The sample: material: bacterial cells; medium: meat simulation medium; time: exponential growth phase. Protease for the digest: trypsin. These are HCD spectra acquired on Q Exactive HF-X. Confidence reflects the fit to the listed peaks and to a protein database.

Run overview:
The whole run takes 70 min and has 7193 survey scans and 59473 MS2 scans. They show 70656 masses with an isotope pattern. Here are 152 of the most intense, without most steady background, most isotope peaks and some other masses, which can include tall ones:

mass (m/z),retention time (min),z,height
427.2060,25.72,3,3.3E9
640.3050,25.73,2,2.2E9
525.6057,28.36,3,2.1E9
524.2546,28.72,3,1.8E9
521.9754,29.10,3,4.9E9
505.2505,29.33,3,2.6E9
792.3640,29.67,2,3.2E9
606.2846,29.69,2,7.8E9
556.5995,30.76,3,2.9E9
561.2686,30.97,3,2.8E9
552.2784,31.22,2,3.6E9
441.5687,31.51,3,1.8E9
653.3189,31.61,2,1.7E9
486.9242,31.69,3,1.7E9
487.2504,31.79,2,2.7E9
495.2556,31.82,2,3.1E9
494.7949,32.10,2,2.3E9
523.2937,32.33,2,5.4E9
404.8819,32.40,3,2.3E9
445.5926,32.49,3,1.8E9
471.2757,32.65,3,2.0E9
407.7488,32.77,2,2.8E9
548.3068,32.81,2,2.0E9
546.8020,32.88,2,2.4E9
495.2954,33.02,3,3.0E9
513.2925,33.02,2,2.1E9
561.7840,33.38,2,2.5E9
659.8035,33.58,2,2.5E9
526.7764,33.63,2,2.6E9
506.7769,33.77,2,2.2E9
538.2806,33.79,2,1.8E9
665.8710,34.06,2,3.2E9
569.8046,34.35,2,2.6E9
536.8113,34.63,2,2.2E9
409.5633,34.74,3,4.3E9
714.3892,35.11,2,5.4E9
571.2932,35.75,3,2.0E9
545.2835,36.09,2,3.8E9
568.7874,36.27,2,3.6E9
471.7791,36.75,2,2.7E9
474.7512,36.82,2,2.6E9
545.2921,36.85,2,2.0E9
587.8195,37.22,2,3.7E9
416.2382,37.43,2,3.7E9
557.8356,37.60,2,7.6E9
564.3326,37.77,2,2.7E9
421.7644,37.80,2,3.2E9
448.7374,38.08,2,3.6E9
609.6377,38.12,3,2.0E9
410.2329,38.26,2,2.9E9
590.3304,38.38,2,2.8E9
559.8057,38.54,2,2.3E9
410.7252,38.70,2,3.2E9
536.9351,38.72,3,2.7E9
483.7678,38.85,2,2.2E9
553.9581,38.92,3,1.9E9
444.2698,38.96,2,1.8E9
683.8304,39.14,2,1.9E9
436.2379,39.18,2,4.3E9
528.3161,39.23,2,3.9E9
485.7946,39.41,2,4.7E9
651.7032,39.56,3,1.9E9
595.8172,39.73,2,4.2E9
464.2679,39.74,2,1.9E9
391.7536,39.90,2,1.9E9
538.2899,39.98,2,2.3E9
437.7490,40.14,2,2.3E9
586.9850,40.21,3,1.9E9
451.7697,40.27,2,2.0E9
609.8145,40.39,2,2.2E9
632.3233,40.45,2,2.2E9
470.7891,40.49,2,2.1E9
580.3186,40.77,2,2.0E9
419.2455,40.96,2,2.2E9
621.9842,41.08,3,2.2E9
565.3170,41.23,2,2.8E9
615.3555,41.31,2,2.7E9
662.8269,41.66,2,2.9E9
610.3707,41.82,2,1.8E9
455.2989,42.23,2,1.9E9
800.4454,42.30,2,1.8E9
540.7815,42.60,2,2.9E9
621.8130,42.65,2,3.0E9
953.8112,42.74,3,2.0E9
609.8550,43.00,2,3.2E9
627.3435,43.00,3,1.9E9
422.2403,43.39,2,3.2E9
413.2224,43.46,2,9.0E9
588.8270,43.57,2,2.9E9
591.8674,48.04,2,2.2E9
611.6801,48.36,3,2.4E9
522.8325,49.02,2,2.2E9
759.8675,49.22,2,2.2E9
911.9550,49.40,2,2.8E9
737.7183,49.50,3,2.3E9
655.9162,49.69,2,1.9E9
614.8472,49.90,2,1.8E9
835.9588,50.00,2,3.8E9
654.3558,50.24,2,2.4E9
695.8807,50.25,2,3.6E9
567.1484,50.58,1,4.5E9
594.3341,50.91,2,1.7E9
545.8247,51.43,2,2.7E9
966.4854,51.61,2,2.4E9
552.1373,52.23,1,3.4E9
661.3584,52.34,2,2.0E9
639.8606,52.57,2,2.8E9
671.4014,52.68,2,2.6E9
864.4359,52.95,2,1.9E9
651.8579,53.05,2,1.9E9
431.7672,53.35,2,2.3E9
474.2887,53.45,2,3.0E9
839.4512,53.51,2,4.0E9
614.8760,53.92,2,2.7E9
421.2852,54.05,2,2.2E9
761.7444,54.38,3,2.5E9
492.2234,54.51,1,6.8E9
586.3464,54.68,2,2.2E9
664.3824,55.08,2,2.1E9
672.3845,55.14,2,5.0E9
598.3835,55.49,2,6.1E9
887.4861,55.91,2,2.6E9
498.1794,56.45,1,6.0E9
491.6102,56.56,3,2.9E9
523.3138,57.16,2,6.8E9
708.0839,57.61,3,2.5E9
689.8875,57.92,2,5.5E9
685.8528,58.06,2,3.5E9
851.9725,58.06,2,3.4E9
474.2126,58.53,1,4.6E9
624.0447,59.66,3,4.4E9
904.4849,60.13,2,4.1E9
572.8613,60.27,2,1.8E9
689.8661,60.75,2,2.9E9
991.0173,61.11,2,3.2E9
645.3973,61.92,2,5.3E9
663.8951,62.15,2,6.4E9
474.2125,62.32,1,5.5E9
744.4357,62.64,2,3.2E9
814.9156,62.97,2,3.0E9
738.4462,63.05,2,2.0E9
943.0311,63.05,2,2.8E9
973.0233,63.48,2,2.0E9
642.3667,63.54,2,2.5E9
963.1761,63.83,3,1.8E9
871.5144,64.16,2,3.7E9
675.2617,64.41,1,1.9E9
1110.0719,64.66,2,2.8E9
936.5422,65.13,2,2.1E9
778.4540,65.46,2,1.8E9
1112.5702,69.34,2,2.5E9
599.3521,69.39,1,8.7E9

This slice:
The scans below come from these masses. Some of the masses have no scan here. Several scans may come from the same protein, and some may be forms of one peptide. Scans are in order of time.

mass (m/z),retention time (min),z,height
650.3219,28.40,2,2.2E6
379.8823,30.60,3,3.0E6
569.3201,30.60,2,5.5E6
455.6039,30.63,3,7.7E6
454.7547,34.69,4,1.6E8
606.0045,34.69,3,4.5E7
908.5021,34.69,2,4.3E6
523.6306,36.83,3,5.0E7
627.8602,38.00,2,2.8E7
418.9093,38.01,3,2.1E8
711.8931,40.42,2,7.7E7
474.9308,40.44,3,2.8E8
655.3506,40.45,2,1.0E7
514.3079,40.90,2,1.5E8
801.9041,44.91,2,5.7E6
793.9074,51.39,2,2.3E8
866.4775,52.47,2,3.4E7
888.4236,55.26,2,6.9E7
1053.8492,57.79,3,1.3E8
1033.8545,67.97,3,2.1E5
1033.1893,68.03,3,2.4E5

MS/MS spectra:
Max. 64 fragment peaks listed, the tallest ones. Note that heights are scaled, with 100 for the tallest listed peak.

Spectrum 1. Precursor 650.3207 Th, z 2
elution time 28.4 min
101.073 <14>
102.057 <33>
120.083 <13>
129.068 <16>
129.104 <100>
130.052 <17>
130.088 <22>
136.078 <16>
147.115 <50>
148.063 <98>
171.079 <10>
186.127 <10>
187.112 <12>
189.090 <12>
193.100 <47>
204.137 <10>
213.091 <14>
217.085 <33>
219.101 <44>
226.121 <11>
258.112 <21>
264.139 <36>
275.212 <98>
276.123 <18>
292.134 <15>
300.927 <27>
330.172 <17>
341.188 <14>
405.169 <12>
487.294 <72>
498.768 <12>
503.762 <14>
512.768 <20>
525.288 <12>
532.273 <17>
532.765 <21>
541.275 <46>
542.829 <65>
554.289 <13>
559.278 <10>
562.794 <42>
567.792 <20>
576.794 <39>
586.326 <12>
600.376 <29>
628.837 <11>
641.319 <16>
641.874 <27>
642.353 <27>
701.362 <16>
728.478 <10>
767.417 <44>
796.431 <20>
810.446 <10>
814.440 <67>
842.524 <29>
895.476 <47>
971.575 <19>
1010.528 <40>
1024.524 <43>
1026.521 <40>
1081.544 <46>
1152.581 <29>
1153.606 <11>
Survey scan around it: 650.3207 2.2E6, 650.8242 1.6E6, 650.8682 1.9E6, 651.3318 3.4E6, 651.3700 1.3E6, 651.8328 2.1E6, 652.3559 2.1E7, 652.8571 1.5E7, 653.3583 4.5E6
Fragment assignments:
148.06,y1
219.10,y2
276.12,y3
405.17,y4
525.29,b4
767.42,b6
895.48,b7
1024.52,b8
512.77,b8²⁺
1081.54,b9
541.28,b9²⁺
1152.58,b10
576.79,b10²⁺
130.05,y1-H2O
258.11,y3-H2O
503.76,b8-H2O²⁺
532.27,b9-H2O²⁺
532.77,b9-NH3²⁺
567.79,b10-H2O²⁺
341.19,a3
641.32,parent-H2O²⁺
101.07,imm(Q)
102.06,imm(E)
What it could be:
- [Glu->pyro-Glu]-EKERLEQEGAE [low, 45%]
Source protein: DNA-directed RNA polymerase subunit beta (rpoB, A0AAW8RC42), if the peptide is right

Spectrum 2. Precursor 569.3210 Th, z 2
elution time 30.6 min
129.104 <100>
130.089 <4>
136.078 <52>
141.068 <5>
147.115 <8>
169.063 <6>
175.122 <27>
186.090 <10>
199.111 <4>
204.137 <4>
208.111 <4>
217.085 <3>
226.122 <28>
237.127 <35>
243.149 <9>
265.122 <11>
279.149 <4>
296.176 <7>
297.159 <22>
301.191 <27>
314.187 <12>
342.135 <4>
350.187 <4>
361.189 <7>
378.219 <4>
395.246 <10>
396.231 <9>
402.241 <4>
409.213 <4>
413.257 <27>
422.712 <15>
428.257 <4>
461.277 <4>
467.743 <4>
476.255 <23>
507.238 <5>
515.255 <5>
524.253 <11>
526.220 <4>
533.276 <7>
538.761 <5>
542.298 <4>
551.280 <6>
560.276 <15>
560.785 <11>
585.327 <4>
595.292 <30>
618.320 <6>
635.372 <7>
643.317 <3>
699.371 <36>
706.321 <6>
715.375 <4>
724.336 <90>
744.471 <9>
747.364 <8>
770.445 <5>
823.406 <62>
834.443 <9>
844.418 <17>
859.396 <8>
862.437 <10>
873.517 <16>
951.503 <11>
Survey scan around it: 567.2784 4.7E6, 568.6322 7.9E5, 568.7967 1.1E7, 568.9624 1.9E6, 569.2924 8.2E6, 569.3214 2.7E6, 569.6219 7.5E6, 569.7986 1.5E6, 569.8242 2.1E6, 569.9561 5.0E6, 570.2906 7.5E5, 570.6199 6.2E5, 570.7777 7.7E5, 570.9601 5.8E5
Fragment assignments:
147.12,y1
461.28,y4
744.47,y7
873.52,y8
265.12,b2
129.10,y1-H2O
130.09,y1-NH3
428.26,y8-H2O²⁺
560.28,b5-H2O
237.13,a2
136.08,imm(Y)
What it could be:
- TYEAIVKGEK [fairly high, 90%]
Source protein: DNA-directed RNA polymerase subunit beta (rpoB, A0AAW8RC42)
Apparently also in the isolation window: M[Oxidation]IRPANYPEDTTPGK, charge 3, m/z 569.29; its peaks: y2 204.14, y3 301.19, y4 402.24, b5 585.33, y6 618.32, b6 699.37, y7 747.36, y8 844.42, b7 862.44

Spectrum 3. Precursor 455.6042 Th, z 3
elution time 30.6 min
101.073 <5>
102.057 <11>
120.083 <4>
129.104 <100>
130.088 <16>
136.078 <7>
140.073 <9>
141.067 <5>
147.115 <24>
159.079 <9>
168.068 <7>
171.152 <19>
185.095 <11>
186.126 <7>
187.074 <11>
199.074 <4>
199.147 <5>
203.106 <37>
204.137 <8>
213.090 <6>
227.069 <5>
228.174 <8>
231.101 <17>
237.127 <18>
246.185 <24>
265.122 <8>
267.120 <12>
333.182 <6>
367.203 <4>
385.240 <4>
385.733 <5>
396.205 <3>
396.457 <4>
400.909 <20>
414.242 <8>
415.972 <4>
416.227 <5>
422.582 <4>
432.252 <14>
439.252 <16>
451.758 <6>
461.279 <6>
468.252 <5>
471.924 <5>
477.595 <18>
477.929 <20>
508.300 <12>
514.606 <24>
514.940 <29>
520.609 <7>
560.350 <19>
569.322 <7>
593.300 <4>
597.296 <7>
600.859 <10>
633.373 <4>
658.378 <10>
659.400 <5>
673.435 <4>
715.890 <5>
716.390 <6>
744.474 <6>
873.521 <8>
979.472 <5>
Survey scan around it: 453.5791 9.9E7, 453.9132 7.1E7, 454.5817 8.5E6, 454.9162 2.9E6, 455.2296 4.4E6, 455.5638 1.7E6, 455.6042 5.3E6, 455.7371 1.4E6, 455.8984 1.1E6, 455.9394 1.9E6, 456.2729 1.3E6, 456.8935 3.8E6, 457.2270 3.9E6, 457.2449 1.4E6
Relative to scan 2, the neutral mass is about 227.16 Da heavier. Shared peaks include scan 2's y1, y4, y7 and y8.
Fragment assignments:
147.12,y1
333.18,y3
461.28,y4
560.35,y5
673.44,y6
744.47,y7
873.52,y8
569.32,y10²⁺
633.37,y11²⁺
422.58,y11³⁺
228.17,b2
129.10,y1-H2O
130.09,y1-NH3
508.30,b9-NH3²⁺
102.06,imm(E)
136.08,imm(Y)
What it could be:
- VKTYEAIVKGEK [high, 98%]
Source protein: DNA-directed RNA polymerase subunit beta (rpoB, A0AAW8RC42)

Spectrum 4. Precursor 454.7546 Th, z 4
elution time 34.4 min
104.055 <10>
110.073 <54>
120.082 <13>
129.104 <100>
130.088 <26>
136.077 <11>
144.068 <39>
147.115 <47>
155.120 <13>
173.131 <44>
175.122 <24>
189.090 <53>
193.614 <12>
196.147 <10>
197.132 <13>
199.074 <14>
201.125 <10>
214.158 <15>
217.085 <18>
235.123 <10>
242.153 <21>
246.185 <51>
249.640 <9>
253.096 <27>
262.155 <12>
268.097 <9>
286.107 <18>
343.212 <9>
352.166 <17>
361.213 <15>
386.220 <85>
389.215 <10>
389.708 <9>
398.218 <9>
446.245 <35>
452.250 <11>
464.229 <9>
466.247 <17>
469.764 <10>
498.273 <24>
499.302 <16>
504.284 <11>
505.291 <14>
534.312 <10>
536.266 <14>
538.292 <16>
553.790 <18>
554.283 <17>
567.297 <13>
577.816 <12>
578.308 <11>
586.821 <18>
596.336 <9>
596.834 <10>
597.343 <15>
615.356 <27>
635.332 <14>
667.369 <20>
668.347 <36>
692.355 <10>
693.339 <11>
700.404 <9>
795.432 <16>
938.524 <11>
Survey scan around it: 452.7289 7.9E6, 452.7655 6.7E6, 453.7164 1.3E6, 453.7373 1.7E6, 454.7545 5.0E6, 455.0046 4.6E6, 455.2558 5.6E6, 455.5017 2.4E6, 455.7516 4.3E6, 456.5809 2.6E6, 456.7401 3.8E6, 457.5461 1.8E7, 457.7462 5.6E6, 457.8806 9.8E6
Fragment assignments:
147.12,y1
246.19,y2
361.21,y3
498.27,y4
249.64,y4²⁺
597.34,y5
938.52,y10
469.76,y10²⁺
538.29,y11²⁺
586.82,y12²⁺
700.40,y14²⁺
217.09,b2
553.79,b12²⁺
129.10,y1-H2O
130.09,y1-NH3
577.82,y12-H2O²⁺
578.31,y12-NH3²⁺
199.07,b2-H2O
286.11,b3-H2O
189.09,a2
352.17,int(VHD)
110.07,imm(H)
What it could be:
- DTSLKVPHGGGGIVHDVK [high, 99%]
Source protein: DNA-directed RNA polymerase subunit beta (rpoB, A0AAW8RC42)

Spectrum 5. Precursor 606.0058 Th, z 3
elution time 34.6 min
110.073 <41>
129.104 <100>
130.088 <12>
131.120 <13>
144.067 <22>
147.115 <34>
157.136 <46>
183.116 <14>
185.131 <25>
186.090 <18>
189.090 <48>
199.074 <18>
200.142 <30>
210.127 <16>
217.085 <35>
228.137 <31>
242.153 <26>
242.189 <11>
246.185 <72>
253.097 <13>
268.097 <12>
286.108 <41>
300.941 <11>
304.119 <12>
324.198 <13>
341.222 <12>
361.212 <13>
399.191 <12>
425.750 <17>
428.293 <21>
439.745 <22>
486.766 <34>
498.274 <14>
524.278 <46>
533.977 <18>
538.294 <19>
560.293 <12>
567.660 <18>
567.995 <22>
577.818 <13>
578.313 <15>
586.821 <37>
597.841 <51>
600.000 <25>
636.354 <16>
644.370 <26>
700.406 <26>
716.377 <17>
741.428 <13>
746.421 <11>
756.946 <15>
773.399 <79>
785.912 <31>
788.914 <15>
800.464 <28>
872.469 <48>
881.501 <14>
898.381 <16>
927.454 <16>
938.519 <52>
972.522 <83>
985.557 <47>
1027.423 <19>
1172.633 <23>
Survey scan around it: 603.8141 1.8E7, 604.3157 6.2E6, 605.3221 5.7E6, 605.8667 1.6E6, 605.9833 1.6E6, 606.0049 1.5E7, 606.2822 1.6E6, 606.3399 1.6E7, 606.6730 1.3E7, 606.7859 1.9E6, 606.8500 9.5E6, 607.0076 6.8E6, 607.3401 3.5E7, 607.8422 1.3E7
The same neutral mass as scan 4, at another charge and at about the same time. Recurring here: scan 4's y1, y2, y3, y4, y10, y11²⁺, y12²⁺ and y14²⁺.
Fragment assignments:
147.12,y1
246.19,y2
361.21,y3
498.27,y4
881.50,y9
938.52,y10
538.29,y11²⁺
1172.63,y12
586.82,y12²⁺
636.35,y13²⁺
700.41,y14²⁺
756.95,y15²⁺
800.46,y16²⁺
533.98,y16³⁺
567.66,y17³⁺
217.09,b2
304.12,b3
644.37,b6
741.43,b7
439.75,b8²⁺
785.91,b16²⁺
129.10,y1-H2O
130.09,y1-NH3
577.82,y12-H2O²⁺
199.07,b2-H2O
286.11,b3-H2O
399.19,b4-H2O
189.09,a2
600.00,parent-H2O³⁺
242.19,int(LK)
253.10,int(HD)
428.29,int(SLKV)
110.07,imm(H)
568.00,y17³⁺ 13C
What it could be:
- DTSLKVPHGGGGIVHDVK [high, 99%]
Source protein: DNA-directed RNA polymerase subunit beta (rpoB, A0AAW8RC42)
Apparently also in the isolation window: QVIVGGVNSPSR, charge 2, m/z 606.85; its peaks: b2 228.14, b3 341.22, y7 716.38, y8 773.40, y9 872.47, y10 985.56

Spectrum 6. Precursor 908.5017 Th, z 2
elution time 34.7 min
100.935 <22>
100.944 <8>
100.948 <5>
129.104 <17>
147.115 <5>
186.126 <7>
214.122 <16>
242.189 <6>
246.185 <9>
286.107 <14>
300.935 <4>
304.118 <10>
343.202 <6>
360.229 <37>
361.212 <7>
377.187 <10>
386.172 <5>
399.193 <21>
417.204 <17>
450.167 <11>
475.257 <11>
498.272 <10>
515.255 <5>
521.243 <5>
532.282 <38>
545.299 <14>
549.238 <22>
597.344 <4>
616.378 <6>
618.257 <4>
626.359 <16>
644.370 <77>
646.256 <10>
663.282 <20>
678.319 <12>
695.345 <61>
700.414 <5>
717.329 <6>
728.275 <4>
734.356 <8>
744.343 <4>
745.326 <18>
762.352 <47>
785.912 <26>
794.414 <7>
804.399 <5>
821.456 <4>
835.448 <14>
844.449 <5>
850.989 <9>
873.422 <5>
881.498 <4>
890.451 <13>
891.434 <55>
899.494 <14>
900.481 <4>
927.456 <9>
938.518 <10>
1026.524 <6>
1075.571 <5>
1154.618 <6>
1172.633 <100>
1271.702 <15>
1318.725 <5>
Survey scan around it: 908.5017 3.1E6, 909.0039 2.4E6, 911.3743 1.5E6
The same neutral mass as scan 4, in a different charge state and at about the same time. Shared peaks include scan 4's y1, y2, y3, y4, y5 and y10.
Fragment assignments:
147.12,y1
246.19,y2
361.21,y3
498.27,y4
597.34,y5
881.50,y9
938.52,y10
1075.57,y11
1172.63,y12
1271.70,y13
850.99,y17²⁺
304.12,b3
417.20,b4
545.30,b5
644.37,b6
1318.73,b14
785.91,b16²⁺
835.45,b17²⁺
129.10,y1-H2O
343.20,y3-H2O
1154.62,y12-H2O
286.11,b3-H2O
399.19,b4-H2O
626.36,b6-H2O
616.38,a6
899.49,parent-H2O²⁺
242.19,int(LK)
What it could be:
- DTSLKVPHGGGGIVHDVK [high, 99%]
Source protein: DNA-directed RNA polymerase subunit beta (rpoB, A0AAW8RC42)

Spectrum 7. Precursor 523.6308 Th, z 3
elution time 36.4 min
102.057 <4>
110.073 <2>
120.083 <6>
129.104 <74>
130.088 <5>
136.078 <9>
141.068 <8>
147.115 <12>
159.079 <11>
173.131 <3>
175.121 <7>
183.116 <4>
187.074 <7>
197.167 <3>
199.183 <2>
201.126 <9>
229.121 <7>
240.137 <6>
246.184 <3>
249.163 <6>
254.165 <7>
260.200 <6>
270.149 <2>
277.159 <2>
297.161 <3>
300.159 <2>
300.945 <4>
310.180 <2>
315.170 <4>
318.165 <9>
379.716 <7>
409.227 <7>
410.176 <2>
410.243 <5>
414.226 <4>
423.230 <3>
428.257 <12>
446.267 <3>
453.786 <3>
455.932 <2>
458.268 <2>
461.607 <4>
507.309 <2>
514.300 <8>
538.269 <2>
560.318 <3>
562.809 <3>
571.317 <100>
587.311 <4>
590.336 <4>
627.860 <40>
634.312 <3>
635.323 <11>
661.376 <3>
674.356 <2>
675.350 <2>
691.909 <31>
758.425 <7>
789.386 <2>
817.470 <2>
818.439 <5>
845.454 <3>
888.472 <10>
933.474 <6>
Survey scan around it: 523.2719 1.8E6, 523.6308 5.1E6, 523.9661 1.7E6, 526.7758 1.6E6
Fragment assignments:
175.12,y1
409.23,y3
538.27,y4
635.32,y5
318.17,y5²⁺
888.47,y8
571.32,y10²⁺
627.86,y11²⁺
691.91,y12²⁺
461.61,y12³⁺
187.07,b2
315.17,b3
428.26,b4
562.81,y10-NH3²⁺
297.16,b3-H2O
410.24,b4-H2O
159.08,a2
254.17,int(PR)
507.31,int(PRPGV)
102.06,imm(E)
120.08,imm(F)
What it could be:
- GEKIPRPGVPESFR [high, 99%]
Source protein: DNA-directed RNA polymerase subunit beta (rpoB, A0AAW8RC42)

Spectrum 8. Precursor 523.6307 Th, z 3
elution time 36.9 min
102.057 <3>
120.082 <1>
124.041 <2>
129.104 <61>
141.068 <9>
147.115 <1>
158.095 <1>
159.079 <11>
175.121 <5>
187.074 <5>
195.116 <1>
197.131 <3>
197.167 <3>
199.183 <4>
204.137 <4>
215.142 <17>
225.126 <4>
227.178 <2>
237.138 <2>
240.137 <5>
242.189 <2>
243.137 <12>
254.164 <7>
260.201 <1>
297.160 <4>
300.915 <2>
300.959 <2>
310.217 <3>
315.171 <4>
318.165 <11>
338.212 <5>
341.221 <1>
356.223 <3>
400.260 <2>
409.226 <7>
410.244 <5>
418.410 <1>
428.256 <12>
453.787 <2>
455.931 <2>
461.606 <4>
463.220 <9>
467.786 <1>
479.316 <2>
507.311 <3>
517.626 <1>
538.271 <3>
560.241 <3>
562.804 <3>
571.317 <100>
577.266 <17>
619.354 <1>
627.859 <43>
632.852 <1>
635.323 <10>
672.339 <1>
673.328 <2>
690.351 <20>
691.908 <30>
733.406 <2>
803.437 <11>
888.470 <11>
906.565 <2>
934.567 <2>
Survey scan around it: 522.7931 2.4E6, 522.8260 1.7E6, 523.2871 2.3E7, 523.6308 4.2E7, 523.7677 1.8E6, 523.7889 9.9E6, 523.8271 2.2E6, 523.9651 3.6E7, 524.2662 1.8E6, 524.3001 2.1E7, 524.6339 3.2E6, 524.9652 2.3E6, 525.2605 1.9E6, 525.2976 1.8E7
The same precursor as scan 7 and at about the same time. Shared peaks include that scan's y4, y5, y5²⁺, y8, y10²⁺, y11²⁺, y12²⁺ and y12³⁺.
Fragment assignments:
175.12,y1
409.23,y3
538.27,y4
635.32,y5
318.17,y5²⁺
888.47,y8
571.32,y10²⁺
627.86,y11²⁺
691.91,y12²⁺
461.61,y12³⁺
187.07,b2
315.17,b3
428.26,b4
934.57,b9
467.79,b9²⁺
158.10,y1-NH3
562.80,y10-NH3²⁺
297.16,b3-H2O
410.24,b4-H2O
159.08,a2
400.26,a4
906.57,a9
517.63,parent-H2O³⁺
197.13,int(VP)
242.19,int(KI)
254.16,int(PR)
507.31,int(PRPGV)
102.06,imm(E)
120.08,imm(F)
What it could be:
- GEKIPRPGVPESFR [high, 99%]
Source protein: DNA-directed RNA polymerase subunit beta (rpoB, A0AAW8RC42)

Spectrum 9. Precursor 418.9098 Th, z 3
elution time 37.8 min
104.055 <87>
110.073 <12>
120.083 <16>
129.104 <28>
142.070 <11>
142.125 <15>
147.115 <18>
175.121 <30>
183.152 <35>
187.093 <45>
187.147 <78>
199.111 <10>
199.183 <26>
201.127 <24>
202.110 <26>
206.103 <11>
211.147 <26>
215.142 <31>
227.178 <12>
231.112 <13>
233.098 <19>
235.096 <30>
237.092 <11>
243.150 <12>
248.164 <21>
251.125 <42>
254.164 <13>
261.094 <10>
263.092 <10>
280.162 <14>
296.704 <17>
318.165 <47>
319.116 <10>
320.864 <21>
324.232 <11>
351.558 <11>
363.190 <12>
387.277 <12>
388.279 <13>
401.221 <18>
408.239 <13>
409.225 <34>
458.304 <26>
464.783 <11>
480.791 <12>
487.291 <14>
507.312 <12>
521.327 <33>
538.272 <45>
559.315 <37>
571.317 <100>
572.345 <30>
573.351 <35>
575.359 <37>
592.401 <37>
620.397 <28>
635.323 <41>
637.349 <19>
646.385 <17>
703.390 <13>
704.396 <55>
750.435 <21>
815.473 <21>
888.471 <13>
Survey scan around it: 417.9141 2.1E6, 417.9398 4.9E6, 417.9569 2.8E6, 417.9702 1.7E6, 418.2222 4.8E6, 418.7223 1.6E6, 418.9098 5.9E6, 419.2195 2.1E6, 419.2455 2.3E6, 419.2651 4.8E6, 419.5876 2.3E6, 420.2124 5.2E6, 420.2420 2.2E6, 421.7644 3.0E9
Against scan 8, this peptide measures about 314.16 Da lighter. The peaks in common include scan 8's y1, y3, y4, y5, y5²⁺, y8 and y10²⁺. Shifted by that mass: scan 8's b9 to 620.40 (b6 here).
Fragment assignments:
175.12,y1
409.23,y3
538.27,y4
635.32,y5
318.17,y5²⁺
888.47,y8
571.32,y10²⁺
211.15,b2
521.33,b5
620.40,b6
183.15,a2
592.40,a6
408.24,int(PRPG)
507.31,int(PRPGV)
120.08,imm(F)
What it could be:
- IPRPGVPESFR [high, 99%]
Source protein: DNA-directed RNA polymerase subunit beta (rpoB, A0AAW8RC42)

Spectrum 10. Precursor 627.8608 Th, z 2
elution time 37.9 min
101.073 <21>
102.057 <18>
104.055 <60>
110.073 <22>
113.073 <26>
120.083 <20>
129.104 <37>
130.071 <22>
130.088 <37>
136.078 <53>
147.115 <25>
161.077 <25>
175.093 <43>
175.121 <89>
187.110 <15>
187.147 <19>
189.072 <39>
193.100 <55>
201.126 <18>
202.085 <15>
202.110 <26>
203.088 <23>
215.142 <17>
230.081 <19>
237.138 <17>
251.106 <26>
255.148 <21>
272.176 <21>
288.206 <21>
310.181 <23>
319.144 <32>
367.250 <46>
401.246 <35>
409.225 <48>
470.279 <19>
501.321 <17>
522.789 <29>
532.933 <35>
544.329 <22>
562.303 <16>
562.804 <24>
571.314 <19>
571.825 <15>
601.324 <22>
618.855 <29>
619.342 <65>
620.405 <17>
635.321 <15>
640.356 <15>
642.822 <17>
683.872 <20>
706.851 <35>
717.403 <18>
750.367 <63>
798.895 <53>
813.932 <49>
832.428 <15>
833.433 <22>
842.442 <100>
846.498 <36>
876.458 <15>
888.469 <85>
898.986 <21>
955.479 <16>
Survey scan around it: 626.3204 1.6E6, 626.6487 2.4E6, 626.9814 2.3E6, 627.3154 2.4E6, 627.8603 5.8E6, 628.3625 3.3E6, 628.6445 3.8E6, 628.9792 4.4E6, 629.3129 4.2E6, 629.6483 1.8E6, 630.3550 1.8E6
The same neutral mass as scan 9, in a different charge state and at about the same time. Recurring here: that scan's y1, y3, y5, y8 and y10²⁺.
Fragment assignments:
175.12,y1
409.23,y3
635.32,y5
888.47,y8
522.79,y9²⁺
571.31,y10²⁺
367.25,b3
846.50,b8
562.80,y10-NH3²⁺
618.86,parent-H2O²⁺
619.34,parent-NH3²⁺
102.06,imm(E)
120.08,imm(F)
What it could be:
- IPRPGVPESFR [high, 99%]
Source protein: DNA-directed RNA polymerase subunit beta (rpoB, A0AAW8RC42)
Apparently also in the isolation window: RLEAMQESTDSEVQVR, charge 3, m/z 626.65; its peaks: b4 470.28, y4 501.32, b5 601.32, y6 717.40, y7 832.43

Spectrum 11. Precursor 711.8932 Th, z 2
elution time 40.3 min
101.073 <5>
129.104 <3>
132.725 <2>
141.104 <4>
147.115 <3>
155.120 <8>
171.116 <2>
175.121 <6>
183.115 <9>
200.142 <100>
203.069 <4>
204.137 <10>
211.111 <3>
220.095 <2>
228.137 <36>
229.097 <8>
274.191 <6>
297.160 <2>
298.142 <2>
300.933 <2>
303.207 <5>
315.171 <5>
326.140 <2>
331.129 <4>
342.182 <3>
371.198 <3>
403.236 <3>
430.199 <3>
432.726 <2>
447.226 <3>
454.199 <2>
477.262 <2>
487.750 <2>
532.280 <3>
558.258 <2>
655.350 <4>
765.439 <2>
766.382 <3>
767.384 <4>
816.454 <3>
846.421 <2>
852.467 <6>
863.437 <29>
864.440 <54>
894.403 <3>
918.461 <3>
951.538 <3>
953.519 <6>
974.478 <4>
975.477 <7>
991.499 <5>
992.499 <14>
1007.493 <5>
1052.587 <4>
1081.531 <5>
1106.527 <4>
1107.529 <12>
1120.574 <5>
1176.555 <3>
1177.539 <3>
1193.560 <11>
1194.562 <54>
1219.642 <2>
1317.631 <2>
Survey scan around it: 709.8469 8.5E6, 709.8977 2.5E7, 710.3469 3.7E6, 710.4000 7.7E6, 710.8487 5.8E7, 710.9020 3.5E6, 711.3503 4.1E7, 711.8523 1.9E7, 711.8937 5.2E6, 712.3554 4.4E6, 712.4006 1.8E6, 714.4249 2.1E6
Fragment assignments:
147.12,y1
204.14,y2
303.21,y3
816.45,y8
953.52,y9
477.26,y9²⁺
1052.59,y10
655.35,y13²⁺
171.12,b2
371.20,b4
894.40,b9
1007.49,b10
1120.57,b11
1219.64,b12
129.10,y1-H2O
What it could be:
- IGAEVHDGDLLVGK [fairly high, 90%]
Source protein: DNA-directed RNA polymerase subunit beta (rpoB, A0AAW8RC42)
Apparently also in the isolation window: NISDQPSFEEVR, charge 2, m/z 710.85; its peaks: y1 175.12, b2 228.14, y2 274.19, b3 315.17, y3 403.24, b4 430.20, y4 532.28, b5 558.26, y6 766.38, y7 863.44, y8 991.50, y9 1106.53, y10 1193.56

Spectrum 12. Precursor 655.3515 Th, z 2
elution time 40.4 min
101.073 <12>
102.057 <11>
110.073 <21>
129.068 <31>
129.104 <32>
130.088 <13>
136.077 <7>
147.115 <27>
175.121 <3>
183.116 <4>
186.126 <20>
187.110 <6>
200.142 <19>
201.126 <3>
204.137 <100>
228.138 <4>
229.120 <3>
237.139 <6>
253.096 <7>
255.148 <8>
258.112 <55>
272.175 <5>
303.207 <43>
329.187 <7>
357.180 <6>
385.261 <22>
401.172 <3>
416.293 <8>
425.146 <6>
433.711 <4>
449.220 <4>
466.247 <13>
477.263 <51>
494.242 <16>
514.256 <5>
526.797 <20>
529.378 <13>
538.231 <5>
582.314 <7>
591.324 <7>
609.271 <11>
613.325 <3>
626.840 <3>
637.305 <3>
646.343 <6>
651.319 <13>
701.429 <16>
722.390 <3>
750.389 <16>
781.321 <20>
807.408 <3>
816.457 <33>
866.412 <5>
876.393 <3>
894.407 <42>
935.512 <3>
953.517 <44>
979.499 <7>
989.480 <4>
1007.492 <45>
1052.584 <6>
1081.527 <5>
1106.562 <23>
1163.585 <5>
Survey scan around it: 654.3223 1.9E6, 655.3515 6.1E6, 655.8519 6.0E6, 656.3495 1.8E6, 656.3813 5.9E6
Relative to scan 11, this peptide measures about 113.08 Da lighter. Recurring here: scan 11's y1, y2, y3, y8, y9, y9²⁺ and y10. Moved by the same mass: that scan's b4 to 258.11 (b3 here), b9 to 781.32 (b8 here), b10 to 894.41 (b9 here), b11 to 1007.49 (b10 here), b12 to 1106.56 (b11 here).
Fragment assignments:
147.12,y1
204.14,y2
303.21,y3
416.29,y4
529.38,y5
701.43,y7
816.46,y8
953.52,y9
477.26,y9²⁺
1052.58,y10
526.80,y10²⁺
591.32,y11²⁺
626.84,y12²⁺
129.07,b2
258.11,b3
357.18,b4
494.24,b5
609.27,b6
781.32,b8
894.41,b9
1007.49,b10
1106.56,b11
1163.59,b12
129.10,y1-H2O
130.09,y1-NH3
186.13,y2-H2O
187.11,y2-NH3
935.51,y9-H2O
582.31,y11-H2O²⁺
876.39,b9-H2O
989.48,b10-H2O
101.07,a2
329.19,a4
466.25,a5
866.41,a9
979.50,a10
646.34,parent-H2O²⁺
201.13,int(EV-CO)
229.12,int(EV)
237.14,int(VH)
253.10,int(HD)
401.17,int(DGDL)
425.15,int(HDGD)
102.06,imm(E)
110.07,imm(H)
What it could be:
- GAEVHDGDLLVGK [medium, 70%]
- GAEVHDGDILVGK [very low, 30%]
The sequence fits with Ile and with Leu.
Source protein: DNA-directed RNA polymerase subunit beta (rpoB, A0AAW8RC42)

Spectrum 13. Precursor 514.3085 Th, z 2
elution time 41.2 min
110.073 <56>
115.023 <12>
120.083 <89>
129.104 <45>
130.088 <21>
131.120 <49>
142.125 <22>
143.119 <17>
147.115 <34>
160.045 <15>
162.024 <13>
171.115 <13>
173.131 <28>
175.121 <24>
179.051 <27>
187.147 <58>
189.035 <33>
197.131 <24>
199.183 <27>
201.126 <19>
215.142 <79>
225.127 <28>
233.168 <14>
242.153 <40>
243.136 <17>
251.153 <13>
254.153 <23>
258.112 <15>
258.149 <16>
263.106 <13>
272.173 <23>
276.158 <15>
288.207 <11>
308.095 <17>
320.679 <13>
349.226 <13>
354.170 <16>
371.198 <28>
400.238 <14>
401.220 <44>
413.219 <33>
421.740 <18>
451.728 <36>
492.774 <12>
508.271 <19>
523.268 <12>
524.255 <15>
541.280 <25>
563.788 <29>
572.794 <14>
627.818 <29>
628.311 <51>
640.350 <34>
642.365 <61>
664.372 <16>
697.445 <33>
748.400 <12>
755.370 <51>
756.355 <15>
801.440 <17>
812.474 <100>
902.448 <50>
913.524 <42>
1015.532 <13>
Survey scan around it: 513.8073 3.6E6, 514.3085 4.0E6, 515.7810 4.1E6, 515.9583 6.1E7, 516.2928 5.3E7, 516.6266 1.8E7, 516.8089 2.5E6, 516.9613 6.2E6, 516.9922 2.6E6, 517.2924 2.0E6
Fragment assignments:
147.12,y1
276.16,y2
664.37,y6
801.44,y7
401.22,y7²⁺
129.10,y1-H2O
130.09,y1-NH3
258.15,y2-H2O
199.18,a2
110.07,imm(H)
120.08,imm(F)
What it could be:
- LLHAIFGEK [fairly high, 85%]
- ITGIELQPR picked at isotope +1 [very low, 10%]
Another sequence also explains some of the peaks.
Source protein: DNA-directed RNA polymerase subunit beta (rpoB, A0AAW8RC42)

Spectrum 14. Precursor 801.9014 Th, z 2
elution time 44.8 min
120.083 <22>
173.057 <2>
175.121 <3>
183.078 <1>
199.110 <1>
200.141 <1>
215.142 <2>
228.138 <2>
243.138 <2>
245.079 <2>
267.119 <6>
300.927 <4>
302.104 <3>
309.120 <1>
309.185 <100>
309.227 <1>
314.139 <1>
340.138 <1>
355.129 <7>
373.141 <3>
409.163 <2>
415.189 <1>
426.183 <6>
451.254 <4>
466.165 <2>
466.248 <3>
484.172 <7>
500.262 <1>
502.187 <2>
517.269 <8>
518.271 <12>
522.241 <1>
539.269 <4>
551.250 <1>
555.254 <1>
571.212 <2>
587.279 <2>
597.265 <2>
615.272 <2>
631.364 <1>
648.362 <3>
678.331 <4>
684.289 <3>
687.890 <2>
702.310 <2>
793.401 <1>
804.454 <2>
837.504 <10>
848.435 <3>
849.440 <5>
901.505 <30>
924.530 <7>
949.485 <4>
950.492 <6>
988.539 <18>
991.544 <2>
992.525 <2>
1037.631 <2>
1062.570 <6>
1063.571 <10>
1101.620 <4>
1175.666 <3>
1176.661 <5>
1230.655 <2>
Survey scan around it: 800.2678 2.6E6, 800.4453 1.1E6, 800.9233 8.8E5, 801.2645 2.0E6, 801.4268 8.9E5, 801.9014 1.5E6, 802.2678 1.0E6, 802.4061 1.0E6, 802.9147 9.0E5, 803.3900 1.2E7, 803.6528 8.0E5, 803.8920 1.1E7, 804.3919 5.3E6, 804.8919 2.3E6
Fragment assignments:
175.12,y1
648.36,y5
804.45,y7
901.51,y8
451.25,y8²⁺
988.54,y9
1101.62,y10
1230.66,y11
373.14,b4
502.19,b5
615.27,b6
702.31,b7
837.50,y8-CH4SO
1037.63,y10-CH4SO
183.08,b2-H2O
355.13,b4-H2O
484.17,b5-H2O
597.27,b6-H2O
684.29,b7-H2O
587.28,a6
793.40,parent-NH3²⁺
302.10,int(GDE)
415.19,int(GDEL)
What it could be:
- EAGDELSPGVNM[Oxidation]LVR [high, 99%]
Source protein: DNA-directed RNA polymerase subunit beta (rpoB, A0AAW8RC42)

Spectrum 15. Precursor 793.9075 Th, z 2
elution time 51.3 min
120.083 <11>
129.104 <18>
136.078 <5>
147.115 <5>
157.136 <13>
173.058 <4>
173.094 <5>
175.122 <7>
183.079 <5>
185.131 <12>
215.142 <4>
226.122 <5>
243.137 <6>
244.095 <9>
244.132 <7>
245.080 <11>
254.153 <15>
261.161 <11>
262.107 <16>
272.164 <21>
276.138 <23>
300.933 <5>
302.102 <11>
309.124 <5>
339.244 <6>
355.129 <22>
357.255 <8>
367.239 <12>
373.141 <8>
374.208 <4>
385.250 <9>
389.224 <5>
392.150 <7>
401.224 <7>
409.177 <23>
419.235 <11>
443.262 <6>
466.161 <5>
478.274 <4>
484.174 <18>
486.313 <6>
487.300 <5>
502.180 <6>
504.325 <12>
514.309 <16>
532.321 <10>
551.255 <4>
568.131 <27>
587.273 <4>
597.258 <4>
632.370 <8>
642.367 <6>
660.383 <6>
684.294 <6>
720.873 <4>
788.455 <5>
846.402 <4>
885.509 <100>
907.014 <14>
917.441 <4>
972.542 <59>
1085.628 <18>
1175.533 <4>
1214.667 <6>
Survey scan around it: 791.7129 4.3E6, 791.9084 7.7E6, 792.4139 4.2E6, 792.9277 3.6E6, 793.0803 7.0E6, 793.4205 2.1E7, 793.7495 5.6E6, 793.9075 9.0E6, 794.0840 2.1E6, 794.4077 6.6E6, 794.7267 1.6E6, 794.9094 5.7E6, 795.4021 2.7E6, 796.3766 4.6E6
Relative to scan 14, the neutral mass is about 15.99 Da lighter. Recurring here: scan 14's b4, b5 and y1. Shifted by that mass, divided by the ion's charge: that scan's y5 to 632.37, y7 to 788.46, y8 to 885.51, y8²⁺ to 443.26, y9 to 972.54.
Fragment assignments:
175.12,y1
632.37,y5
788.46,y7
885.51,y8
443.26,y8²⁺
972.54,y9
1085.63,y10
1214.67,y11
373.14,b4
502.18,b5
720.87,y14-NH3²⁺
183.08,b2-H2O
355.13,b4-H2O
484.17,b5-H2O
597.26,b6-H2O
684.29,b7-H2O
173.09,a2
244.10,int(AGD)
254.15,int(PGV)
302.10,int(GDE)
What it could be:
- EAGDELSPGVNMLVR [fairly high, 90%]
Source protein: DNA-directed RNA polymerase subunit beta (rpoB, A0AAW8RC42)

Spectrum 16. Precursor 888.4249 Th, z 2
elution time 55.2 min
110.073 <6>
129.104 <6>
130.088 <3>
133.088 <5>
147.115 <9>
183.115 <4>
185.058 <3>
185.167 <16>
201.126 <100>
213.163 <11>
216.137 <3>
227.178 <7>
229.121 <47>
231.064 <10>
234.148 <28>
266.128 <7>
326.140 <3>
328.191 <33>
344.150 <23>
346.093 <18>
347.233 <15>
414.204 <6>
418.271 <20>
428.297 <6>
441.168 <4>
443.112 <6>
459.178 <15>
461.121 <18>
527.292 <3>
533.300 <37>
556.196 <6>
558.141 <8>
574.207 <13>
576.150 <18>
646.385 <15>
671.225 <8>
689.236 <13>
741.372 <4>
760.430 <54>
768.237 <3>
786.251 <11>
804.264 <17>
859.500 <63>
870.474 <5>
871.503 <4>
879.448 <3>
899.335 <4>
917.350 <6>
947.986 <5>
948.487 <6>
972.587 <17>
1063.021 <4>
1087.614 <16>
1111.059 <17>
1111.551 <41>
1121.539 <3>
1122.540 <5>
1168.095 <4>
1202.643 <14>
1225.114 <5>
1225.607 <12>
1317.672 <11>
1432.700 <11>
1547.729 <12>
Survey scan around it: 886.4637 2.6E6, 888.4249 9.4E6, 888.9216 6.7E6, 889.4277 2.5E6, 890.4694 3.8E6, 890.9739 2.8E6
Fragment assignments:
147.12,y1
234.15,y2
347.23,y3
418.27,y4
533.30,y5
646.39,y6
760.43,y7
859.50,y8
972.59,y9
1087.61,y10
1202.64,y11
1317.67,y12
1432.70,y13
1547.73,y14
229.12,b2
344.15,b3
459.18,b4
574.21,b5
689.24,b6
804.26,b7
917.35,b8
129.10,y1-H2O
130.09,y1-NH3
216.14,y2-H2O
326.14,b3-H2O
441.17,b4-H2O
556.20,b5-H2O
671.23,b6-H2O
786.25,b7-H2O
899.34,b8-H2O
201.13,a2
185.17,int(IV-CO)
213.16,int(IV)
231.06,int(DD)
328.19,int(DIV)
346.09,int(DDD)
414.20,int(NIDA)
461.12,int(DDDD)
What it could be:
- DLDDDDDIVNIDALSK [high, 99%]
Source protein: DNA-directed RNA polymerase subunit beta (rpoB, A0AAW8RC42)

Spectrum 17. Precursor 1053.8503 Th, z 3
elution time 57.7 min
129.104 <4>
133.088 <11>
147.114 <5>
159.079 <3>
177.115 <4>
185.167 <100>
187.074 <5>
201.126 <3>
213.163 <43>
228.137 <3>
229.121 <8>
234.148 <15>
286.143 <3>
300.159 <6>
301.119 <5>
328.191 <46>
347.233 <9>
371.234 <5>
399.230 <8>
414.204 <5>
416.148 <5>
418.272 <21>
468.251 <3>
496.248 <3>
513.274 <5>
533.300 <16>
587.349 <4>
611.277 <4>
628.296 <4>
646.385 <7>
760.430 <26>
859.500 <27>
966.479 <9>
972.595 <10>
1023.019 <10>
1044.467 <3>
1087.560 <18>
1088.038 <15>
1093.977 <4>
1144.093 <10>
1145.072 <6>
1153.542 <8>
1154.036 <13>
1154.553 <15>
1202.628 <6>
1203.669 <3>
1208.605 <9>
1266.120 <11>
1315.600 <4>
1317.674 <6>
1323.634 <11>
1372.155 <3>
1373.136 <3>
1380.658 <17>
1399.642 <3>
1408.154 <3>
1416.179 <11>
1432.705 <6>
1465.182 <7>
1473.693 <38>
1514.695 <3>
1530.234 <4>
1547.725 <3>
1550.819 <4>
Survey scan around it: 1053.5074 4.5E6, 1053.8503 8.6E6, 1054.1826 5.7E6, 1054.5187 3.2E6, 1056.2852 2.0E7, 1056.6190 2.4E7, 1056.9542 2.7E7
Fragment assignments:
147.11,y1
234.15,y2
347.23,y3
418.27,y4
533.30,y5
646.39,y6
760.43,y7
859.50,y8
1317.67,y12
1432.71,y13
1547.73,y14
966.48,y17²⁺
1023.02,y18²⁺
1144.09,y20²⁺
1208.61,y21²⁺
1266.12,y22²⁺
1323.63,y23²⁺
1380.66,y24²⁺
1416.18,y25²⁺
1473.69,y26²⁺
1530.23,y27²⁺
213.16,b2
328.19,b3
399.23,b4
513.27,b5
628.30,b6
1093.98,b19²⁺
129.10,y1-H2O
201.13,y4-NH3²⁺
1372.16,y24-NH3²⁺
1465.18,y26-NH3²⁺
496.25,b5-NH3
611.28,b6-NH3
185.17,a2
371.23,a4
159.08,int(DA-CO)
187.07,int(DA)
228.14,int(NI)
229.12,int(LD)
300.16,int(LDA)
301.12,int(DAN)
414.20,int(LDAN)
416.15,int(DAND)
What it could be:
- VLDANDDEIELRDLDDDDDIVNIDALSK picked at isotope +1 [high, 99%]
Source protein: DNA-directed RNA polymerase subunit beta (rpoB, A0AAW8RC42)

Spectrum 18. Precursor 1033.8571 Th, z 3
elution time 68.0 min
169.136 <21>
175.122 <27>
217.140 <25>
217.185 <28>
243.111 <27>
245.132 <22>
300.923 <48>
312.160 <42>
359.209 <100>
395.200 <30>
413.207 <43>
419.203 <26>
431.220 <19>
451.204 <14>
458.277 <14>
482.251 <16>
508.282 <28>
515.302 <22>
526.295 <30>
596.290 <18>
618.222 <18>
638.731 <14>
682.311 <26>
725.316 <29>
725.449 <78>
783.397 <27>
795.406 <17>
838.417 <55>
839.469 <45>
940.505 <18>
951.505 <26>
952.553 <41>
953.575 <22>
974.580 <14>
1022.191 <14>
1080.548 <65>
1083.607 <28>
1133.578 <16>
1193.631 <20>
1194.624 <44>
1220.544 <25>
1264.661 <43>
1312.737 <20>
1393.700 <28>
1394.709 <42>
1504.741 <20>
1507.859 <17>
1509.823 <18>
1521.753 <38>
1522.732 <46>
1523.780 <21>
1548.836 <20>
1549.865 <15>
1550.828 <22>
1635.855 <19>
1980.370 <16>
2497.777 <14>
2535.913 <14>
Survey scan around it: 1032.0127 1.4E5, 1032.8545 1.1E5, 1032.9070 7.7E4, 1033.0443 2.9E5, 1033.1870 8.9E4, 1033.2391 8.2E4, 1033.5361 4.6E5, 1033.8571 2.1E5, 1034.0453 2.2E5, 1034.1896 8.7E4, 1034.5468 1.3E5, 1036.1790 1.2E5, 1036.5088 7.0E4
Fragment assignments:
175.12,y1
359.21,y3
458.28,y4
515.30,y5
725.45,y7
839.47,y8
952.55,y9
1083.61,y10
1507.86,y14
245.13,b2
217.14,a2
312.16,int(PVD)
413.21,int(TPVD)
What it could be:
- IMPEEDM[Oxidation]PFLPDGTPVDIMLNPLGVPSR picked at isotope +3 [low, 50%]
- IMPEEDMPYLPDGTPVDIMLNPLGVPSR picked at isotope +3 [very low, 30%]
- IM[Oxidation]PEEDMPFLPDGTPVDIMLNPLGVPSR picked at isotope +3 [very low, 5%]
Source protein: DNA-directed RNA polymerase subunit beta (rpoB, A0AAW8RC42), if the peptide is right

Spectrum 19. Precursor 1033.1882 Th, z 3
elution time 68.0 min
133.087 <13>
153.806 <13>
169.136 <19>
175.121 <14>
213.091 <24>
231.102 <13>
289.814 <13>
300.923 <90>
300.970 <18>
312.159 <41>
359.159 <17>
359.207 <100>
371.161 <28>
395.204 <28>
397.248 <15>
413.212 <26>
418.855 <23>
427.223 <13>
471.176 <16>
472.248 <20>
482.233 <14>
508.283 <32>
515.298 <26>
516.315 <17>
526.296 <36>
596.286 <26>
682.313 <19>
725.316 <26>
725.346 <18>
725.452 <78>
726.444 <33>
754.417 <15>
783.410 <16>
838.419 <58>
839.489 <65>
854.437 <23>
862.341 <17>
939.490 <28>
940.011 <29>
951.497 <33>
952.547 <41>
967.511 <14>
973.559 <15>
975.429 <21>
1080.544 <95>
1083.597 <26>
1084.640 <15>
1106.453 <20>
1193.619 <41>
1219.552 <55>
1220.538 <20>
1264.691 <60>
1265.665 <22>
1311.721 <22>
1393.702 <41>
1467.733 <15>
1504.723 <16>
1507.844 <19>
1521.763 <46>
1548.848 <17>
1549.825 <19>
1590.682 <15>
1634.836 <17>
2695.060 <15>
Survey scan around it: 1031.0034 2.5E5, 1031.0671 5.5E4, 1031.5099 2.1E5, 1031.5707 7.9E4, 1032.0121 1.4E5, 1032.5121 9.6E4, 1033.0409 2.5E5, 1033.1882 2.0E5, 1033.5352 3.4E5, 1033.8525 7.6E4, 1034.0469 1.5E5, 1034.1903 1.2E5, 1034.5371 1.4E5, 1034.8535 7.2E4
Fragment assignments:
175.12,y1
359.21,y3
515.30,y5
725.45,y7
839.49,y8
952.55,y9
1083.60,y10
1311.72,y12
1507.84,y14
754.42,y14²⁺
939.49,y18²⁺
862.34,b7
1106.45,b9
1219.55,b10
312.16,int(PVD)
371.16,int(PDGT)
471.18,int(PEED)
What it could be:
- IMPEEDM[Oxidation]PFLPDGTPVDIMLNPLGVPSR picked at isotope +1 [medium, 65%]
- IM[Oxidation]PEEDMPFLPDGTPVDIMLNPLGVPSR picked at isotope +1 [very low, 25%]
These differ only in where the modification sits.
Source protein: DNA-directed RNA polymerase subunit beta (rpoB, A0AAW8RC42)

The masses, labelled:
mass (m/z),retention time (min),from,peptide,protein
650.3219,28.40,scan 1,[Glu->pyro-Glu]-EKERLEQEGAE (only a guess),"rpoB, if the peptide is right"
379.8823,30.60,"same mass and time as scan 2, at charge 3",TYEAIVKGEK,rpoB
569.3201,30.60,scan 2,TYEAIVKGEK,rpoB
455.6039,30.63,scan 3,VKTYEAIVKGEK,rpoB
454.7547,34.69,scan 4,DTSLKVPHGGGGIVHDVK,rpoB
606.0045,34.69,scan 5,DTSLKVPHGGGGIVHDVK,rpoB
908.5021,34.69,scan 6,DTSLKVPHGGGGIVHDVK,rpoB
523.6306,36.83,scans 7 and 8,GEKIPRPGVPESFR,rpoB
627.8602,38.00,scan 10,IPRPGVPESFR,rpoB
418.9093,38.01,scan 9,IPRPGVPESFR,rpoB
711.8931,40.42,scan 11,IGAEVHDGDLLVGK,rpoB
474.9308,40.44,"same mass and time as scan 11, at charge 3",IGAEVHDGDLLVGK,rpoB
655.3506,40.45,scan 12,GAEVHDGDLLVGK (I or L uncertain),rpoB
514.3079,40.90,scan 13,LLHAIFGEK,rpoB
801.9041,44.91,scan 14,EAGDELSPGVNM[Oxidation]LVR,rpoB
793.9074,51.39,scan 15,EAGDELSPGVNMLVR,rpoB
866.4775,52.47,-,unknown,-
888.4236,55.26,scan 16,DLDDDDDIVNIDALSK,rpoB
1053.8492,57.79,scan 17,VLDANDDEIELRDLDDDDDIVNIDALSK picked at isotope +1,rpoB
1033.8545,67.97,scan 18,IMPEEDM[Oxidation]PFLPDGTPVDIMLNPLGVPSR picked at isotope +3 (uncertain),"rpoB, if the peptide is right"
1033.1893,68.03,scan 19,IMPEEDM[Oxidation]PFLPDGTPVDIMLNPLGVPSR picked at isotope +1 (site uncertain),rpoB

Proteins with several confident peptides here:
- Scans 2, 3, 4, 5, 6, 7, 8, 9, 10, 11, 12, 13, 14, 15, 16, 17 and 19: 12 peptides of DNA-directed RNA polymerase subunit beta (rpoB, A0AAW8RC42). These scans cover residues 831-844, 859-867, 873-890, 895-909, 937-964, 1106-1128 and 1143-1170 of its 1194 residues. Scans 1 and 18 may belong here too.